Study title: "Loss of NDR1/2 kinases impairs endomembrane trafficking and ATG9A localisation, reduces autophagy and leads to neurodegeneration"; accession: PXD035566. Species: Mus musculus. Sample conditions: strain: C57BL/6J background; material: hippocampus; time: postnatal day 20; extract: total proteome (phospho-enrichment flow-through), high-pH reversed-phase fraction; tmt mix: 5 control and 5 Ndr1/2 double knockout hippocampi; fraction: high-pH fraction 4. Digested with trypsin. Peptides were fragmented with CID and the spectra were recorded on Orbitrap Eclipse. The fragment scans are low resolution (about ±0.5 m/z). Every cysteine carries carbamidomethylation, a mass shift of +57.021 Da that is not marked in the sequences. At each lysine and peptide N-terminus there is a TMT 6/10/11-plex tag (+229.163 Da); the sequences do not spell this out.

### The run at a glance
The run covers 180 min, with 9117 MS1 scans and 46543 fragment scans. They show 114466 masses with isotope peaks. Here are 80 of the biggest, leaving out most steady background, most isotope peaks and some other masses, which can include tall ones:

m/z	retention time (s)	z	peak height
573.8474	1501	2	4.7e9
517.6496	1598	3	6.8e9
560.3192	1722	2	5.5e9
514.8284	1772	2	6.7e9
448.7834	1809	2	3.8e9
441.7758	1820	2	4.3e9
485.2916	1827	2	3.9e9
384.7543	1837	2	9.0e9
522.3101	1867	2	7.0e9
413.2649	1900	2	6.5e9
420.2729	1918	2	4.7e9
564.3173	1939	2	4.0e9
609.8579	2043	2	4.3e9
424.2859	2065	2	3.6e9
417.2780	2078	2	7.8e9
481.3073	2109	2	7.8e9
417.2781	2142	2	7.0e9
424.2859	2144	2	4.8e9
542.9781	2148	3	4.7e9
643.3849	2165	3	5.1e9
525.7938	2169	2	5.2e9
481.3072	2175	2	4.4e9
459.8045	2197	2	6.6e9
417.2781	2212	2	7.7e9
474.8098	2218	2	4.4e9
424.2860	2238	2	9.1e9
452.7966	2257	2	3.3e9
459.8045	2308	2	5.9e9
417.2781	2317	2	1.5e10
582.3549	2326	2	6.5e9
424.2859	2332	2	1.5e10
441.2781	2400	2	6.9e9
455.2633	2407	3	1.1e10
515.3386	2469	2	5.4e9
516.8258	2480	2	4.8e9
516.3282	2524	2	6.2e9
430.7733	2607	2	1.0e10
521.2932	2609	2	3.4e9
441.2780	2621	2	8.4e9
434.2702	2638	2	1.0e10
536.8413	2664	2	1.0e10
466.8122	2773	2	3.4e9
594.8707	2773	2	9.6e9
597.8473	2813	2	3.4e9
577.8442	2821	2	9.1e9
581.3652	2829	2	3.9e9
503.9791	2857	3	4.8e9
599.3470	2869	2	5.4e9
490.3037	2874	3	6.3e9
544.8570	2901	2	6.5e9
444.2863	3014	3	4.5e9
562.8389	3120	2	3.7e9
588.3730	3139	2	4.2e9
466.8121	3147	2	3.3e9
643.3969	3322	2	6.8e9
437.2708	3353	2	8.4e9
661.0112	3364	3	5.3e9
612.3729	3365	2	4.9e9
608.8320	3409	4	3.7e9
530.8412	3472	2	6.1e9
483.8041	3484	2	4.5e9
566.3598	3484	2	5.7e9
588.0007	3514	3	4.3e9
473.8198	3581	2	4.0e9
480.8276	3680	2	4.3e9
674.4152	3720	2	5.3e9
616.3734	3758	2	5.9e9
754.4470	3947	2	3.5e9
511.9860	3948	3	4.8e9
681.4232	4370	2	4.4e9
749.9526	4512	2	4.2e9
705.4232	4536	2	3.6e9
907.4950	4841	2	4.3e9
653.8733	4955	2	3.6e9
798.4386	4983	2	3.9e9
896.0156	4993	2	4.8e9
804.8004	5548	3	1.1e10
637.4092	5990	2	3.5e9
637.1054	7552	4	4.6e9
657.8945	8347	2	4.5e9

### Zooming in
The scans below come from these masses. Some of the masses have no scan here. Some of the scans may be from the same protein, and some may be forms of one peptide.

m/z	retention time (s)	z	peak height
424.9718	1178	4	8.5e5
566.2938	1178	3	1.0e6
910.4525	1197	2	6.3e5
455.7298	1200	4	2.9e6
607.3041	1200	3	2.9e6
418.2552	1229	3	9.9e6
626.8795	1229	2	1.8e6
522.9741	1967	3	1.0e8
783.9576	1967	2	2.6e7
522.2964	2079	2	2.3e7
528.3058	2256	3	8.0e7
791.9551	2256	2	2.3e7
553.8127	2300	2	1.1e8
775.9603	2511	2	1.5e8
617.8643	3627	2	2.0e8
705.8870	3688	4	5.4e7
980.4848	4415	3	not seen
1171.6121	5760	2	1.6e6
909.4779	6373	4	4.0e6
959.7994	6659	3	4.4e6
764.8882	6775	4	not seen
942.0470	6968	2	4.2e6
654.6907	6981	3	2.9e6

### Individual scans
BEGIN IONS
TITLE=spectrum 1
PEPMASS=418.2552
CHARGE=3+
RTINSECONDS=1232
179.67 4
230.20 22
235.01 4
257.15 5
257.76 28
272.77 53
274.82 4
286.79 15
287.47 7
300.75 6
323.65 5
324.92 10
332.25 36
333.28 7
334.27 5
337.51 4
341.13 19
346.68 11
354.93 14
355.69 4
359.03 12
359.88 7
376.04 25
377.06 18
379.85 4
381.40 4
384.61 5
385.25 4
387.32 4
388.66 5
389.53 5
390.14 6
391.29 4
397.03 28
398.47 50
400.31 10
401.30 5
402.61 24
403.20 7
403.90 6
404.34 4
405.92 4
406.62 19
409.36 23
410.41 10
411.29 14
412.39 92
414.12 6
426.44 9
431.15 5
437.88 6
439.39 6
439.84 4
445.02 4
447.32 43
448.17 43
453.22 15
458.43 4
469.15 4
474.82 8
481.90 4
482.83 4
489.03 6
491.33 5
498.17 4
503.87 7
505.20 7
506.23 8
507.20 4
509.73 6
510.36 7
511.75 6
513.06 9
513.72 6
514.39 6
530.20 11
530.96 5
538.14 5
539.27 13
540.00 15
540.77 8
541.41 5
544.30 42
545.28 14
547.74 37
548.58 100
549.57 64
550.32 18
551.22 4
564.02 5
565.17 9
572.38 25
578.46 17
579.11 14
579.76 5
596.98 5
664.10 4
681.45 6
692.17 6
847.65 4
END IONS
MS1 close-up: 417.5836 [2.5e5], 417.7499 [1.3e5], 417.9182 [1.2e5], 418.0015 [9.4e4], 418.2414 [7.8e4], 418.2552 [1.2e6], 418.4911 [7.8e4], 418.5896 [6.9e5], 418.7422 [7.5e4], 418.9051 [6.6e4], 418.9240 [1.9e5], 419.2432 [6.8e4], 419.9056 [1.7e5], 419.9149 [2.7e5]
Explained peaks:
412.39: prec-H2O^3
272.77: y3^2
448.17: y6^2
447.32: y2
544.30: y3
572.38: b3
376.04: y1
341.13: y4^2
286.79: b3^2
545.28: y3+i
681.45: y4
Proposed sequence: EGRHPAK
Conf.: highly likely
Could also be: none
Protein: Rho GTPase-activating protein 32 (Arhgap32, Q811P8)

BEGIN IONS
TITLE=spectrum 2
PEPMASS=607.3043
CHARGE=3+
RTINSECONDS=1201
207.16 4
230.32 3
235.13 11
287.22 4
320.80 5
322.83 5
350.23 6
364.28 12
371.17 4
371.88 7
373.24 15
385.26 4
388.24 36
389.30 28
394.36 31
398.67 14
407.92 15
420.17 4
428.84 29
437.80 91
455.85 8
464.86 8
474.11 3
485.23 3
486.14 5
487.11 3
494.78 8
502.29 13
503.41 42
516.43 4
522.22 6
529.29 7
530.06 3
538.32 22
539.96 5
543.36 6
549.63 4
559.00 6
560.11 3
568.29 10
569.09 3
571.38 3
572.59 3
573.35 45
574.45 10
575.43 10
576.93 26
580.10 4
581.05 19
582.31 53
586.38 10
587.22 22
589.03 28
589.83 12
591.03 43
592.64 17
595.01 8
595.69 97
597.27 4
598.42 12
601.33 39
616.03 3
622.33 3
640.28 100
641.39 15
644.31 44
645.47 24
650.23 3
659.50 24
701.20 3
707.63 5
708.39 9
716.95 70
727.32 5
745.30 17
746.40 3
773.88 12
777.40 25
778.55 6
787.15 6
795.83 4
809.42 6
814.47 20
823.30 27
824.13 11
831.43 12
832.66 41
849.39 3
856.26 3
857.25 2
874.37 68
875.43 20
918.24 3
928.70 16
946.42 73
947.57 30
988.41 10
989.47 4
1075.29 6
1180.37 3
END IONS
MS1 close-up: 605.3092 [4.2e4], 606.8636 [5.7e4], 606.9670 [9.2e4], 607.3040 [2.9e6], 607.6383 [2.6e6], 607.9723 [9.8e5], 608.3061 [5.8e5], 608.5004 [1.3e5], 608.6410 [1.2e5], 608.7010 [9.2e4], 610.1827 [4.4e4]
Explained peaks:
640.28: y5
437.80: y7^2
946.42: b9
716.95: b13^2
874.37: y7
573.35: b5
644.31: b6
591.03: b11^2
503.41: y4
832.66: b8
601.33: prec-H2O^3
388.24: y3
947.57: b9+i
589.03: y10^2
823.30: b15^2
777.40: y6
645.47: b6+i
659.50: b12^2
538.32: y9^2
814.47: b15-H2O^2 or b8-H2O
875.43: y7+i
745.30: b7
407.92: b8-H2O^2
641.39: y5+i
502.29: b4
773.88: b14^2
988.41: y8
574.45: b5+i
494.78: y8^2
778.55: y6+i
371.17: y3-NH3
989.47: y8+i
287.22: b1
622.33: y5-H2O
746.40: b7+i
Proposed sequence: GGSAAATSNPHHDNVR
Conf.: almost certain
Could also be: none
Protein: Mitochondrial fission factor (Mff, Q6PCP5)

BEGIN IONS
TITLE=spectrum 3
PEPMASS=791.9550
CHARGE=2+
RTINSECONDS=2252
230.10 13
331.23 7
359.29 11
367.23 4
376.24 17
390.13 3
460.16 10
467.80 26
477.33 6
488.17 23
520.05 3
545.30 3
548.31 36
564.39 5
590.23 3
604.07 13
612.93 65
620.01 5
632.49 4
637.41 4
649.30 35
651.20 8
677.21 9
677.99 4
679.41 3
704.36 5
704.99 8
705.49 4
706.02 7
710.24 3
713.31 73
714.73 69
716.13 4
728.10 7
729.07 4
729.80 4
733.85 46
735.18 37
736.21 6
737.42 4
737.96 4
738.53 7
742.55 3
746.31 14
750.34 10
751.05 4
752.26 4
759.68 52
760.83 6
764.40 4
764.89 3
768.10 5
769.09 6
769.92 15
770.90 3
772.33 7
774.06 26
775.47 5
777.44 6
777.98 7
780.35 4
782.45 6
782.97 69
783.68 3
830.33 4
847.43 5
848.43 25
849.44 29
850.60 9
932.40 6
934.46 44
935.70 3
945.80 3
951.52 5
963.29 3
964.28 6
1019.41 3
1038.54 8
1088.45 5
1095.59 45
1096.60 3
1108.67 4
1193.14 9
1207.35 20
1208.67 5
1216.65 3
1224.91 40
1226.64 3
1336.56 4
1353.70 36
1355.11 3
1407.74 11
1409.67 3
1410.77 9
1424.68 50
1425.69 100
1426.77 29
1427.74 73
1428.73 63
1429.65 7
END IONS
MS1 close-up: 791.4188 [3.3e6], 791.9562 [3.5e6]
Explained peaks:
782.97: prec-H2O^2
612.93: y6^2
1095.59: y5
1224.91: y6
548.31: y5^2
488.17: b2
1207.35: b6
376.24: y1
359.29: b1 or y1-NH3
460.16: a2
1038.54: y4
331.23: a1
951.52: y3
545.30: b3
1096.60: y5+i
Proposed sequence: EEGSW(diox)KK
Conf.: highly likely
Could also be: none
Protein: Sodium/potassium-transporting ATPase subunit beta-1 (Atp1b1, P14094)

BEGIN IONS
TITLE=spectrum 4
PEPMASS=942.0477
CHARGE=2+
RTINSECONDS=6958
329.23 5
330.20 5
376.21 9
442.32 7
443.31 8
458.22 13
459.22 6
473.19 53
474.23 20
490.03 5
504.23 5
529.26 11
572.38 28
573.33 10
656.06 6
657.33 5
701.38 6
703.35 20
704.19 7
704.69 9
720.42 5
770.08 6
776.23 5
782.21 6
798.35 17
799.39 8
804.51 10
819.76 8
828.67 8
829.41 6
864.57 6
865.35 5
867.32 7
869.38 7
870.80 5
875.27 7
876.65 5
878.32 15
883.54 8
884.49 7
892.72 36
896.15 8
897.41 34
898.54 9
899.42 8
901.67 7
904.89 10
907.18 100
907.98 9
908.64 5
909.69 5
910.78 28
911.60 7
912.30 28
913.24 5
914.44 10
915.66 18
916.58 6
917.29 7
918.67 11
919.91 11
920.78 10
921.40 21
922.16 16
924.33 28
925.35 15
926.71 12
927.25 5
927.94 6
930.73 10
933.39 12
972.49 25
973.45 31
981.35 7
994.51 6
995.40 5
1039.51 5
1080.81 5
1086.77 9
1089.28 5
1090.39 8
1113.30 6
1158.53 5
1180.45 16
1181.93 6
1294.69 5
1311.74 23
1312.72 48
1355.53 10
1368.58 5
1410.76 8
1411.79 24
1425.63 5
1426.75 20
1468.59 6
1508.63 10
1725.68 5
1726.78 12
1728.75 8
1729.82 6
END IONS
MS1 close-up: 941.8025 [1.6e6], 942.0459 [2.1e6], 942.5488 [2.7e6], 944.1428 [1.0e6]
Explained peaks:
473.19: b3
572.38: y3-H2O or b4
972.49: y7
1311.74: y10
703.35: y4
474.23: b3+i
798.35: b6
1180.45: b10
376.21: y1
799.39: b6+i
1410.76: y11
883.54: a7
704.19: y4+i
1294.69: y10-NH3
Proposed sequence: GADVPEIPGDLTLK
Conf.: almost certain
Could also be: none
Protein: Rho GTPase-activating protein 32 (Arhgap32, Q811P8)

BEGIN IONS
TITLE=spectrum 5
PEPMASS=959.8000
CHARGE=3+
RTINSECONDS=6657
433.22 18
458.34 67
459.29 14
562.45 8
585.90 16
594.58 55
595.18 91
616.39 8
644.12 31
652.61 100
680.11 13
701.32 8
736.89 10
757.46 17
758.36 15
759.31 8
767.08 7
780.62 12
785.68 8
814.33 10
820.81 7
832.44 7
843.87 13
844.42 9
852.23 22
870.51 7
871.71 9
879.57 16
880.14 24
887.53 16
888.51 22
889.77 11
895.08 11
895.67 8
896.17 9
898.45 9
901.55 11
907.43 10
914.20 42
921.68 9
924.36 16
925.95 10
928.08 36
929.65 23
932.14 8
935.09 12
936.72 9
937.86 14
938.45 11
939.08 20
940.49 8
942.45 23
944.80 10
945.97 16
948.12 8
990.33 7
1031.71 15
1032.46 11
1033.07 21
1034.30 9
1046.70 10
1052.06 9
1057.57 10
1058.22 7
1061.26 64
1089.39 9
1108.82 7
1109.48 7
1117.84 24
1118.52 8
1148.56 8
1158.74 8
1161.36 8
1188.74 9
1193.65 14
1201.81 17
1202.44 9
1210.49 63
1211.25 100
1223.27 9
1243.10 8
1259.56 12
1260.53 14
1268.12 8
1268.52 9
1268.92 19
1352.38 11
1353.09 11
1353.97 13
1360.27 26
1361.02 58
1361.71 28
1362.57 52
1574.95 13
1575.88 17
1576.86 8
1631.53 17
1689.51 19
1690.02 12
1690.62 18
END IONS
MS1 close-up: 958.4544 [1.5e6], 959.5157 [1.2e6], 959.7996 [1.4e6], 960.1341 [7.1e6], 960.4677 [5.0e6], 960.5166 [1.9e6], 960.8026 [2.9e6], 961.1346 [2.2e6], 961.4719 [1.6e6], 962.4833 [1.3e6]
Explained peaks:
652.61: y9^2
458.34: b2
1061.26: y17^2
1210.49: y19^2
594.58: y8^2
928.08: b6
644.12: b3
1117.84: y18^2
852.23: y13^2
1689.51: b13
433.22: y2
459.29: b2+i
938.45: y6
1032.46: y16^2
814.33: b5
1268.12: y20^2
895.67: y14^2
1158.74: b18^2
767.08: y11^2
Proposed sequence: LDWLGNCSGLNDDSYGYREGK
Conf.: almost certain
Could also be: none
Protein: Sodium/potassium-transporting ATPase subunit beta-1 (Atp1b1, P14094)

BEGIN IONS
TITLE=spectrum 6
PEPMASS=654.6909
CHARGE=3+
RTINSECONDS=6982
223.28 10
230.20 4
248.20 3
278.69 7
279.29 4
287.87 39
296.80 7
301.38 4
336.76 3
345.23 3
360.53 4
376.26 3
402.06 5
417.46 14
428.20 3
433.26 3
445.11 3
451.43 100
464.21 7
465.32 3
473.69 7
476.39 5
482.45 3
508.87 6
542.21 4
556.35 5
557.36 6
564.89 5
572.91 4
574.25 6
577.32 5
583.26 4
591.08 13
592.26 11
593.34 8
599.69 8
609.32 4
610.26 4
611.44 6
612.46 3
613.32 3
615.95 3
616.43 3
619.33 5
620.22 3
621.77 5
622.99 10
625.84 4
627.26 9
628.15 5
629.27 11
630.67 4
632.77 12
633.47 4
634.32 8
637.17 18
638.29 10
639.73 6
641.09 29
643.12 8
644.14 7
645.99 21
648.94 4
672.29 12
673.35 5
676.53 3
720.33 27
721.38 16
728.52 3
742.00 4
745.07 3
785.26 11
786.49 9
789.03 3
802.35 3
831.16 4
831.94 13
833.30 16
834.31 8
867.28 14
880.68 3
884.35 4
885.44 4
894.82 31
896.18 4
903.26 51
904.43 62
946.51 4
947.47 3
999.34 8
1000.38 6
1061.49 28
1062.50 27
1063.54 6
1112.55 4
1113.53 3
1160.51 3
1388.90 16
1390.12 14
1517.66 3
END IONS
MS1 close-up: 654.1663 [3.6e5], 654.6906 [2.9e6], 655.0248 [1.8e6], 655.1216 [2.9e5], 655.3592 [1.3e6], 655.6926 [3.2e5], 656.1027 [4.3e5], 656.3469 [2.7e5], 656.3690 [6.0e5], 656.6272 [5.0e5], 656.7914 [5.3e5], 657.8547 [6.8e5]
Explained peaks:
451.43: y7^2
287.87: y4^2
894.82: b13^2
1061.49: b7
720.33: b4
637.17: b9^2
721.38: b4+i
833.30: b5
417.46: b5^2
672.29: y5-NH3
785.26: y6-NH3
223.28: y3^2
834.31: b5+i
464.21: b2
508.87: y8^2
621.77: y10^2
673.35: y5-NH3+i
946.51: b6
1112.55: y9-NH3
445.11: y3
802.35: y6
947.47: b6+i
1517.66: b11
428.20: y3-NH3
1160.51: b8
1113.53: y9-NH3+i
Proposed sequence: AYQQILDVLDENRR
Conf.: almost certain
Could also be: none
Protein: Mitochondrial fission factor (Mff, Q6PCP5)

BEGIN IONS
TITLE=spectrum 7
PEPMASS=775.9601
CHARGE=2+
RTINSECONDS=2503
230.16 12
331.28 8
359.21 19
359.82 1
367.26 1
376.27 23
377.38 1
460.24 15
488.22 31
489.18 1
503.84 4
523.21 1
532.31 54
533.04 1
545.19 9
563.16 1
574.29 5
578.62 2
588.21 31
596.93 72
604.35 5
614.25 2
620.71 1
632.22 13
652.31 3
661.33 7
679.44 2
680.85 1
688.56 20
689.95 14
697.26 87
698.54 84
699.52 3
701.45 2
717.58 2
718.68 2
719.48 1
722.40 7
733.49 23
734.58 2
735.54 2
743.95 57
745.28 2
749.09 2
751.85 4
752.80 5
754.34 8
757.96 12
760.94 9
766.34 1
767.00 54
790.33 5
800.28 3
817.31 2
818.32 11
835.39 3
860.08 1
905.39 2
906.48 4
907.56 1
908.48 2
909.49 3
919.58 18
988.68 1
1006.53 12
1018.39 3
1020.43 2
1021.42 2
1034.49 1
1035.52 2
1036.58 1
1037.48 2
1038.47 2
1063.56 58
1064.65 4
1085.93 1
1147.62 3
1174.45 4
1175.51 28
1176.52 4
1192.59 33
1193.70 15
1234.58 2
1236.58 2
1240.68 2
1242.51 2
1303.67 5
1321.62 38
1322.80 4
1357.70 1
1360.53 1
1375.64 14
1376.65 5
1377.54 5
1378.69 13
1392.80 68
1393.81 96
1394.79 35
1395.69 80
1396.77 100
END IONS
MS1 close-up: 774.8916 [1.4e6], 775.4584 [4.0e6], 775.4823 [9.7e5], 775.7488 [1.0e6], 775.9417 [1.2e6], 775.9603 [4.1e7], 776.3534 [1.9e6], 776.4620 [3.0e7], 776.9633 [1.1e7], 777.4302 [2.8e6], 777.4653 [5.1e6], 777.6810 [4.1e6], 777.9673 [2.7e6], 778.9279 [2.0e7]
Compared with scan 3, this peptide measures about 31.99 Da lighter. Recurring here: scan 3's b2, b3 and y1. Moved by the same mass, divided by the ion's charge: that scan's b6 to 1175.51, y3 to 919.58, y4 to 1006.53, y5 to 1063.56, y5^2 to 532.31.
Explained peaks:
596.93: y6^2
1063.56: y5
767.00: prec-H2O^2
532.31: y5^2
1192.59: y6
488.22: b2
1175.51: b6
733.49: y2
376.27: y1
359.21: b1
919.58: y3
460.24: a2
1193.70: y6+i
632.22: b4
1006.53: y4
818.32: b5
545.19: b3
331.28: a1
604.35: a4
790.33: a5
503.84: y4^2
1064.65: y5+i
1176.52: b6+i
1147.62: a6
800.28: b5-H2O
734.58: y2+i
377.38: y1+i
489.18: b2+i
Proposed sequence: EEGSWKK
Conf.: almost certain
Could also be: none
Protein: Sodium/potassium-transporting ATPase subunit beta-1 (Atp1b1, P14094)

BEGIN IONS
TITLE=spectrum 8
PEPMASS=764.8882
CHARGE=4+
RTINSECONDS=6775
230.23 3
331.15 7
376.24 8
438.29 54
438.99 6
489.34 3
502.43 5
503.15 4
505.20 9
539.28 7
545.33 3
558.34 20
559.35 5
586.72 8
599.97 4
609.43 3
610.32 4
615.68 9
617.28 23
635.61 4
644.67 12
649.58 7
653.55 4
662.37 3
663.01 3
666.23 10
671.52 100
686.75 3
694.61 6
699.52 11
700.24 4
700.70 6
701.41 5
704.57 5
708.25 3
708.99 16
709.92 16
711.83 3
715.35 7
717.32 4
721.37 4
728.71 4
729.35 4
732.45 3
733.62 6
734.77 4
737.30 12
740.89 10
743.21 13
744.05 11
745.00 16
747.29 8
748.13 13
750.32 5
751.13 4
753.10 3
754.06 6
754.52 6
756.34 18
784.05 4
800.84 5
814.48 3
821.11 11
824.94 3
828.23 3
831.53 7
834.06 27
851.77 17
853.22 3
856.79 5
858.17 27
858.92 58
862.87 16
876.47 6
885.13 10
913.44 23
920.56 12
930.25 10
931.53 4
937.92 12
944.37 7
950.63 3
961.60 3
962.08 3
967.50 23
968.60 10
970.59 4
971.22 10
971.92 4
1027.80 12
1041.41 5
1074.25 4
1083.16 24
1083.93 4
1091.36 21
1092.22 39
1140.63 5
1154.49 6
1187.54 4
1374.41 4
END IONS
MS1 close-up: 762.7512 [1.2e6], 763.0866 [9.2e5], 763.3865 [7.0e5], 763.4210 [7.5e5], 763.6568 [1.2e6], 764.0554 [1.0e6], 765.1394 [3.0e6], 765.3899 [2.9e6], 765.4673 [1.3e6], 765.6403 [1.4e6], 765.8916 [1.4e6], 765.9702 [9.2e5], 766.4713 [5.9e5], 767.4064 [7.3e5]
Explained peaks:
671.52: y13^2
858.92: b13^2
438.29: b5^2
834.06: b21^3
913.44: y9-NH3
558.34: y5
851.77: y24^3
708.99: b10^2
862.87: b22^3
920.56: y18^2
937.92: b24^3
1027.80: y20^2
821.11: y16^2
971.22: y19^2
930.25: y9
885.13: y17^2
505.20: b2
559.35: y5+i
950.63: b15^2
Proposed sequence: CDRVDQLTAQLADLAARGEGESPQAR
Conf.: almost certain
Could also be: none
Protein: Vinculin (Vcl, Q64727)

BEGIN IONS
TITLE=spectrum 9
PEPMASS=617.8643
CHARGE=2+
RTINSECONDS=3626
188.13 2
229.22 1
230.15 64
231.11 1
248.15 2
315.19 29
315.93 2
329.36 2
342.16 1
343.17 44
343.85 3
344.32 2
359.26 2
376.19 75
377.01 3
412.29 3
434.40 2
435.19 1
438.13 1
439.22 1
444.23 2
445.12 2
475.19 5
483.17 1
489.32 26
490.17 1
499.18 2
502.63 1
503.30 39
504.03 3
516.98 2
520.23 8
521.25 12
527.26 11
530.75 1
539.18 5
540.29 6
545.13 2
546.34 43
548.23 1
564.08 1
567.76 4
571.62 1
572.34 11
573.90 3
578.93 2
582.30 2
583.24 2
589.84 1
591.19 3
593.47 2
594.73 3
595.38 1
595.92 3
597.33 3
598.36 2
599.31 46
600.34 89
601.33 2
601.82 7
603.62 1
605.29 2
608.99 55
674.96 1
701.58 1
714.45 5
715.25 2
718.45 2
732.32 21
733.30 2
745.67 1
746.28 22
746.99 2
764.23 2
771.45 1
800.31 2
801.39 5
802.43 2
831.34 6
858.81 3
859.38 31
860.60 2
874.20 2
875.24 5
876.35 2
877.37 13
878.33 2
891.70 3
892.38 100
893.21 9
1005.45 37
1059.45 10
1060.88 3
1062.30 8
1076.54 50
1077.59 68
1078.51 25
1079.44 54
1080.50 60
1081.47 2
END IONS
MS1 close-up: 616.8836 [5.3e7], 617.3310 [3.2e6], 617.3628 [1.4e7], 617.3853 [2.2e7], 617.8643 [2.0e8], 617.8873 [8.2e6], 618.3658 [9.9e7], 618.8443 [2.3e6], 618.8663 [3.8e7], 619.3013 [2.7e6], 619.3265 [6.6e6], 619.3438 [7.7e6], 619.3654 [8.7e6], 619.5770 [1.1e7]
Explained peaks:
600.34: y3-NH3 or b4-H2O
376.19: y1
608.99: prec-H2O^2
599.31: y3-H2O
859.38: b6
489.32: y2
746.28: b5
521.25: b3
714.45: y4
801.39: y5
802.43: y5+i
715.25: y4+i
490.17: y2+i
Proposed sequence: M(ox)GSPQLK
Conf.: highly likely
Could also be: none
Protein: Centrosomal protein of 68 kDa (Cep68, Q8C0D9)

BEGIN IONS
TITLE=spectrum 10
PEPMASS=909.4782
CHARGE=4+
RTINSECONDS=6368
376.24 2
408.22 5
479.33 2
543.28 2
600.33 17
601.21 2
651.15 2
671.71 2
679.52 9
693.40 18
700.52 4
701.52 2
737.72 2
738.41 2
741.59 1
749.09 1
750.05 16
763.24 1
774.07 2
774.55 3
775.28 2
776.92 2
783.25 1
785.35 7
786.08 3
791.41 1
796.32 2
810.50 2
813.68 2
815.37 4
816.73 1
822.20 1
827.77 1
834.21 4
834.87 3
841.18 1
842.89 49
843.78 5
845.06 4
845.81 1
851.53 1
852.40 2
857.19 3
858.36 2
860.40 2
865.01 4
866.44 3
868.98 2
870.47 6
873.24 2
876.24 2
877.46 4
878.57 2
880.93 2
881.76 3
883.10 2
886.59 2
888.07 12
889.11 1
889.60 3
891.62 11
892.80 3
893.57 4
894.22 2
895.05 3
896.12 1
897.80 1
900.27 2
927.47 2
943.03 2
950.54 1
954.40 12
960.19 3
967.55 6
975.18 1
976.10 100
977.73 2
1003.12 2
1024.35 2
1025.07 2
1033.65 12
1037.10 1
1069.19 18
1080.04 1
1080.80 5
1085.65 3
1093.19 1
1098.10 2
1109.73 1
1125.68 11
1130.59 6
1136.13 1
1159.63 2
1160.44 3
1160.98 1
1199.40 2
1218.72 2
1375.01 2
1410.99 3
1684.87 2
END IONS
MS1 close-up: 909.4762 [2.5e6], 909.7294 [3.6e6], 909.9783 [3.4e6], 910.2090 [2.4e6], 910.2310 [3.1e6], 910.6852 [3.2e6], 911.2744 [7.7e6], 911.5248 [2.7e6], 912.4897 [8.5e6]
Explained peaks:
976.10: y19^2
842.89: b11^2
693.40: b8^2
1069.19: y21^2
600.33: b7^2
750.05: b9^2
1033.65: y20^2
1125.68: y22^2
891.62: b12^2
870.47: y17^2
408.22: b3^2
700.52: b2
815.37: b3
893.57: y25^3
1410.99: y27^2
1085.65: b6
1218.72: y23^2
701.52: b2+i
Proposed sequence: KIDAAQNWLADPNGGPEGEEQIRGALAEAR
Conf.: almost certain
Could also be: none
Protein: Vinculin (Vcl, Q64727)

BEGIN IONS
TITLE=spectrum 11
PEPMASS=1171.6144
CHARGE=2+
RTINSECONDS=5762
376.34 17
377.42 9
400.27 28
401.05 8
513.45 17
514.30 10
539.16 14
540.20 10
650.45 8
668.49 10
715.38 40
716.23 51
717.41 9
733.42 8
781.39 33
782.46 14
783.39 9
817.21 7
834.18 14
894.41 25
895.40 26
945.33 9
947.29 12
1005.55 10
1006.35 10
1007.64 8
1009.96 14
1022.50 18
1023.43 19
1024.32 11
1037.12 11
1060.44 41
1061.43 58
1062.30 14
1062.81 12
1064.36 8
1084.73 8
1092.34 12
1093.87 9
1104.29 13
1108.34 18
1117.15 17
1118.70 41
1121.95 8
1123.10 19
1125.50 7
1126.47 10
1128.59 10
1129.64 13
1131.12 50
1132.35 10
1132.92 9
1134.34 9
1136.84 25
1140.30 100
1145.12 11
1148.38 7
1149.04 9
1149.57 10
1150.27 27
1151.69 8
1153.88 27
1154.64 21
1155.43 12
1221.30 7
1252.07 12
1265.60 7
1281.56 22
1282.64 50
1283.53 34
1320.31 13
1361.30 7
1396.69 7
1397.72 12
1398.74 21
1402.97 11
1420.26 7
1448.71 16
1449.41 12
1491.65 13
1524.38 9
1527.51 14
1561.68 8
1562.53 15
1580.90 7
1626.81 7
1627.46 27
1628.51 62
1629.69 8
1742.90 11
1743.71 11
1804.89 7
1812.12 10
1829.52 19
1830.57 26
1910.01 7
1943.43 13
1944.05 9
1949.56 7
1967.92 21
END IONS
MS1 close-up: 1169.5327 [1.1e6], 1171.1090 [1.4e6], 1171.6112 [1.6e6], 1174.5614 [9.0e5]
Explained peaks:
1282.64: y8
1060.44: b8
715.38: b5
1283.53: y8+i
781.39: y4
400.27: b2
894.41: y5
1023.43: y6
376.34: y1
513.45: b3
1448.71: b11
782.46: y4+i
539.16: y2
1397.72: y9
1742.90: y12
1024.32: y6+i
1743.71: y12+i
1005.55: y6-H2O
945.33: b7
1561.68: b12
1007.64: y15^2
1265.60: y8-NH3
Proposed sequence: VAISDTEDCVQ(deam)LNQYK
Conf.: more likely than not
Could also be: VAISDTEDCVQLNQYK with an M+1 precursor (less likely)
Protein: Calcium/calmodulin-dependent protein kinase kinase 1 (Camkk1, Q8VBY2)

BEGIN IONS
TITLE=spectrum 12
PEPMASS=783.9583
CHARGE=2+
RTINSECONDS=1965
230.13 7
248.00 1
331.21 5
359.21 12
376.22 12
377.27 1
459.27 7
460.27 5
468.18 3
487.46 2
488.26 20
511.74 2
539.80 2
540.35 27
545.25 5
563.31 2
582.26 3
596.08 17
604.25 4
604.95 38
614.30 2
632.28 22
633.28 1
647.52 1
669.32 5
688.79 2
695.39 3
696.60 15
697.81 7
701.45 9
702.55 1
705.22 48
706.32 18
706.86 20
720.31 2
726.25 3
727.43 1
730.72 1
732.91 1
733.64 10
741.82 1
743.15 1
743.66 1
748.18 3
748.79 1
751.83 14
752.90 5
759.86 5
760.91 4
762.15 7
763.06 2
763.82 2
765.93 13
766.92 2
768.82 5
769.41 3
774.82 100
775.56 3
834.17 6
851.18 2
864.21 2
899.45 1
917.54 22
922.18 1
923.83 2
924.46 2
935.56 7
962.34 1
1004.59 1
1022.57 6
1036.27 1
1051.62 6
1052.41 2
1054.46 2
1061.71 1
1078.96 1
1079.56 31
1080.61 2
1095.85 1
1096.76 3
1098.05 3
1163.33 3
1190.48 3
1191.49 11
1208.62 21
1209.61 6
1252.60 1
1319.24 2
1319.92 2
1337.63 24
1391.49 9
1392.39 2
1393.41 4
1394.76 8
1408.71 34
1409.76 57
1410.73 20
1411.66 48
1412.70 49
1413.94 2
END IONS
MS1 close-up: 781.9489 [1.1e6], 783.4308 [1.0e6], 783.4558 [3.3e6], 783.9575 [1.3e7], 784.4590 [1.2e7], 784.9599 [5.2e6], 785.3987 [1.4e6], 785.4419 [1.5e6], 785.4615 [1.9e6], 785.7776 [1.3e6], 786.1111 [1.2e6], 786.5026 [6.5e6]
Relative to scan 7, the neutral mass is about 16.00 Da heavier. Shared peaks include scan 7's b1, b2, b3, b4, y1 and y2. Moved by the same mass, divided by the ion's charge: scan 7's b6 to 1191.49, y3 to 935.56, y4 to 1022.57, y4^2 to 511.74, y5 to 1079.56.
Explained peaks:
774.82: prec-H2O^2
604.95: y6^2
1079.56: y5
540.35: y5^2
917.54: y3-H2O
632.28: b4
1208.62: y6
488.26: b2
359.21: b1
376.22: y1
1191.49: b6
733.64: y2
935.56: y3
1209.61: y6+i
1022.57: y4
545.25: b3
331.21: a1
604.25: a4
511.74: y4^2
614.30: b4-H2O
1080.61: y5+i
377.27: y1+i
633.28: b4+i
Proposed sequence: EEGSW(ox)KK
Conf.: highly likely
Could also be: none
Protein: Sodium/potassium-transporting ATPase subunit beta-1 (Atp1b1, P14094)

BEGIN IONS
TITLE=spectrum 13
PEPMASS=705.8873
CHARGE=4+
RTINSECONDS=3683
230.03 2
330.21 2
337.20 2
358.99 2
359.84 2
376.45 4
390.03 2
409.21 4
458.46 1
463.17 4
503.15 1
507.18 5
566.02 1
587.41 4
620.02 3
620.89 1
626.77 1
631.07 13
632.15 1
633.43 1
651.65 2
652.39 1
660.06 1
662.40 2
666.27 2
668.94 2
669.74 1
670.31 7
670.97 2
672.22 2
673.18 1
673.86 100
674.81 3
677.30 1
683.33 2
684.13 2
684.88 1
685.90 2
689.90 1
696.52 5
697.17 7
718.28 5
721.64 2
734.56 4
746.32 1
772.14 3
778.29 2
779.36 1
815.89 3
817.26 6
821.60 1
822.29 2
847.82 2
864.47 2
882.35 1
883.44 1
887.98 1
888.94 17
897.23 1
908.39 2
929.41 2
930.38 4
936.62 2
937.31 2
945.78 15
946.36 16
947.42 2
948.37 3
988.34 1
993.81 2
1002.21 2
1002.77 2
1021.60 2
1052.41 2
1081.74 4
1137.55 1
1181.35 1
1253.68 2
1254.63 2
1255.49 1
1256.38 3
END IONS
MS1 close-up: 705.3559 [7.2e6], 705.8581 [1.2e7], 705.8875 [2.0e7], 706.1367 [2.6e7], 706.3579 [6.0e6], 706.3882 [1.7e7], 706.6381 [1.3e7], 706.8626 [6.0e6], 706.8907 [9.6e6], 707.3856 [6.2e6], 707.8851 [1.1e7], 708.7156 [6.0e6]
Explained peaks:
888.94: y11-NH3^2 or y11-H2O^2
946.36: y12^2
631.07: y12^3
817.26: b5
507.18: b2
930.38: b6
772.14: y16^3
847.82: y10^2
Proposed sequence: YNPNVLPVQCTGKRDEDK
Conf.: almost certain
Could also be: none
Protein: Sodium/potassium-transporting ATPase subunit beta-1 (Atp1b1, P14094)

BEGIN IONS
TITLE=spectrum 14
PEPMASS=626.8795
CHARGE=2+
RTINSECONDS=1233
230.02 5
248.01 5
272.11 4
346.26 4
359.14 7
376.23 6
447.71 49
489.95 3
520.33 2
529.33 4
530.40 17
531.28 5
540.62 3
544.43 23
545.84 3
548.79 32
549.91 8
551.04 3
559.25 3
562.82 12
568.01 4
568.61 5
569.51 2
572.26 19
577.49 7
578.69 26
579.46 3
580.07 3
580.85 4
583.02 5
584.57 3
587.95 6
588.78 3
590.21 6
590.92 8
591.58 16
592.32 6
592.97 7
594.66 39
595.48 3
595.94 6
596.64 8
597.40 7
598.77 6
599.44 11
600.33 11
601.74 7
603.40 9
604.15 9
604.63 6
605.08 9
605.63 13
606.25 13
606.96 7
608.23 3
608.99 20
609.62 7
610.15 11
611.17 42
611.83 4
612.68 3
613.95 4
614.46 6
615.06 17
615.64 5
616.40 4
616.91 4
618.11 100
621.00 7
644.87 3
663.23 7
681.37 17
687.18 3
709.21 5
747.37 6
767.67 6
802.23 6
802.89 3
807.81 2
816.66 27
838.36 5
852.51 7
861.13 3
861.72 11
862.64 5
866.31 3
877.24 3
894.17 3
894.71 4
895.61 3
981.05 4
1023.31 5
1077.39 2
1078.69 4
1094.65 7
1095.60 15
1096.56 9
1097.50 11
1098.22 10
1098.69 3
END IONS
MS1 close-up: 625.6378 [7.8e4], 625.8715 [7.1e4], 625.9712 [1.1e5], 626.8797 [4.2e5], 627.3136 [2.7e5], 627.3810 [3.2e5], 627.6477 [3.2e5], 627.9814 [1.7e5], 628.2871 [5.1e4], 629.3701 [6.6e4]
The same neutral mass as scan 1, at another charge and at about the same time. Recurring here: that scan's b3, y1, y4 and y6^2.
Explained peaks:
618.11: prec-H2O^2
447.71: y6^2
544.43: y3 or a3
572.26: b3
681.37: y4
376.23: y1
Proposed sequence: EGRHPAK
Conf.: highly likely
Could also be: none
Protein: Rho GTPase-activating protein 32 (Arhgap32, Q811P8)

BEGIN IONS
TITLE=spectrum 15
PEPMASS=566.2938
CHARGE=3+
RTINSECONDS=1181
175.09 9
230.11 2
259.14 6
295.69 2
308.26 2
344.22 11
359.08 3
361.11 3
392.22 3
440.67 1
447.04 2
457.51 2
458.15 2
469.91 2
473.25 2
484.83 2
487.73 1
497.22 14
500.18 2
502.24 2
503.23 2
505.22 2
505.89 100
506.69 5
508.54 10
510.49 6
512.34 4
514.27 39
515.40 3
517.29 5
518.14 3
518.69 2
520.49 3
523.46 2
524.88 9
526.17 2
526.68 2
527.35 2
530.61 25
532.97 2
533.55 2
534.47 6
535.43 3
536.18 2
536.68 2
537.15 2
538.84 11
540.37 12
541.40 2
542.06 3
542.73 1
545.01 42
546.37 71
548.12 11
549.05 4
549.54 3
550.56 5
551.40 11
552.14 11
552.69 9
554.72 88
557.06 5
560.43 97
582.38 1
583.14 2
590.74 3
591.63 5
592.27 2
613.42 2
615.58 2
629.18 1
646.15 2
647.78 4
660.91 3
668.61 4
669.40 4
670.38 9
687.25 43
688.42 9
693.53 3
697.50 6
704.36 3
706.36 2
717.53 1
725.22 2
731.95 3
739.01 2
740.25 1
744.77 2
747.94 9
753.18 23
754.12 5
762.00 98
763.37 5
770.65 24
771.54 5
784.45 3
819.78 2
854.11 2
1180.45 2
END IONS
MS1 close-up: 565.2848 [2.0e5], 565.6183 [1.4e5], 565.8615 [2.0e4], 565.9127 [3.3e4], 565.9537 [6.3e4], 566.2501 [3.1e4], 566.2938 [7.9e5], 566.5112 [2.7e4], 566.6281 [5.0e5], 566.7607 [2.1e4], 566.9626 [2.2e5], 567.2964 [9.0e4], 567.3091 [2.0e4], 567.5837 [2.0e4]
Explained peaks:
505.89: y8^2
762.00: b11^2
560.43: prec-H2O^3
687.25: b4
344.22: b4^2 or y3-NH3
508.54: b11^3
688.42: b4+i
175.09: y1
697.50: b10^2
517.29: y4
590.74: b8^2
392.22: y6^2
359.08: b1
361.11: y3
Proposed sequence: ERGDINHERGER
Conf.: almost certain
Could also be: none
Protein: Sodium/potassium-transporting ATPase subunit beta-1 (Atp1b1, P14094)

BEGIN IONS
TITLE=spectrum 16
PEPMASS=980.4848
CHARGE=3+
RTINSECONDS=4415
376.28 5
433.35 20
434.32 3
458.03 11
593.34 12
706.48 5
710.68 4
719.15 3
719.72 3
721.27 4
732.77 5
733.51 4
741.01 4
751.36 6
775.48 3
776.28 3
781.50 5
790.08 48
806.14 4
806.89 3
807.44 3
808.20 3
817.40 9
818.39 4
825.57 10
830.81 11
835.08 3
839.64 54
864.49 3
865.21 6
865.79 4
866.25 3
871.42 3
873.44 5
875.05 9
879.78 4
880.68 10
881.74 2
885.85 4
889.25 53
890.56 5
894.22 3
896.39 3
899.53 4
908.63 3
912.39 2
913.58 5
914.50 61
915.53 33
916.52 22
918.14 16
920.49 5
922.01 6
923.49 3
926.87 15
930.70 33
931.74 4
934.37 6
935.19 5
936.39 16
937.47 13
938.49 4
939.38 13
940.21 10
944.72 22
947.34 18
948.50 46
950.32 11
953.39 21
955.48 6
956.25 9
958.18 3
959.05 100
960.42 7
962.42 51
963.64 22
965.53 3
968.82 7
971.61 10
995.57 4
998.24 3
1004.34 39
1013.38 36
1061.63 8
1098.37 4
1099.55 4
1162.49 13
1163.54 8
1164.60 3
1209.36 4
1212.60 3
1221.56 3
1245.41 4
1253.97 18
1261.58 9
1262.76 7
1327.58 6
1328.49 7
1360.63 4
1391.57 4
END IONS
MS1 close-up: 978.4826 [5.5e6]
Explained peaks:
914.50: y7
839.64: b14^2
889.25: b15^2
790.08: b13^2
1013.38: b17^2
915.53: y7+i
930.70: b16-H2O^2
433.35: y2
936.39: b7-H2O
1162.49: y9
939.38: b16^2
458.03: y7^2
1261.58: y10
817.40: y6
1061.63: y8 or b18^2
1163.54: y9+i
1327.58: b11
376.28: y1
818.39: y6+i
1360.63: y11
434.32: y2+i
1212.60: b10
807.44: b6
Proposed sequence: ANATGYFSGNDHNVVTM(ox)PPTADGK with an M+1 precursor
Conf.: highly likely
Could also be: ANATGYFSGNDHN(deam)VVTM(ox)PPTADGK (less likely)
Protein: Rho GTPase-activating protein 32 (Arhgap32, Q811P8)

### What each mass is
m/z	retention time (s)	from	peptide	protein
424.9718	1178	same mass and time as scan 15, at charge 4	ERGDINHERGER	Atp1b1
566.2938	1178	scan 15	ERGDINHERGER	Atp1b1
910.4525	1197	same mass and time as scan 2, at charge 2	GGSAAATSNPHHDNVR	Mff
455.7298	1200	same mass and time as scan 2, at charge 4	GGSAAATSNPHHDNVR	Mff
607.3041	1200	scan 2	GGSAAATSNPHHDNVR	Mff
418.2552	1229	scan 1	EGRHPAK	Arhgap32
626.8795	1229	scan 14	EGRHPAK	Arhgap32
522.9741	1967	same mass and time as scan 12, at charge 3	EEGSW(ox)KK	Atp1b1
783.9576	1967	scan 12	EEGSW(ox)KK	Atp1b1
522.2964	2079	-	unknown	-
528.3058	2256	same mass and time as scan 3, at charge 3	EEGSW(diox)KK	Atp1b1
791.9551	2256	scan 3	EEGSW(diox)KK	Atp1b1
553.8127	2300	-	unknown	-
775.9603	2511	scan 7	EEGSWKK	Atp1b1
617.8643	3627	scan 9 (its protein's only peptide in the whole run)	M(ox)GSPQLK	Cep68 (rests on one peptide)
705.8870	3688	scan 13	YNPNVLPVQCTGKRDEDK	Atp1b1
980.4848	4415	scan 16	ANATGYFSGNDHNVVTM(ox)PPTADGK with an M+1 precursor	Arhgap32
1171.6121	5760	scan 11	VAISDTEDCVQ(deam)LNQYK (uncertain)	Camkk1
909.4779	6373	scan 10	KIDAAQNWLADPNGGPEGEEQIRGALAEAR	Vcl
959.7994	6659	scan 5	LDWLGNCSGLNDDSYGYREGK	Atp1b1
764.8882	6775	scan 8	CDRVDQLTAQLADLAARGEGESPQAR	Vcl
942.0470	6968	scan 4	GADVPEIPGDLTLK	Arhgap32
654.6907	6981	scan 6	AYQQILDVLDENRR	Mff

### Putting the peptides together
- Scans 1, 4, 14 and 16: 3 peptides of Rho GTPase-activating protein 32 (Arhgap32, Q811P8). These scans cover residues 78-91, 1716-1739 and 1814-1820 of its 2089 residues.
- Scans 2 and 6: 2 peptides of Mitochondrial fission factor (Mff, Q6PCP5). These scans cover residues 187-200 and 205-220 of its 291 residues.
- Scans 3, 5, 7, 12, 13 and 15: 4 peptides of Sodium/potassium-transporting ATPase subunit beta-1 (Atp1b1, P14094). These scans cover residues 8-14, 135-146, 153-173 and 205-222 of its 304 residues.
- Scans 8 and 10: 2 peptides of Vinculin (Vcl, Q64727). These scans cover residues 387-416 and 545-570 of its 1066 residues.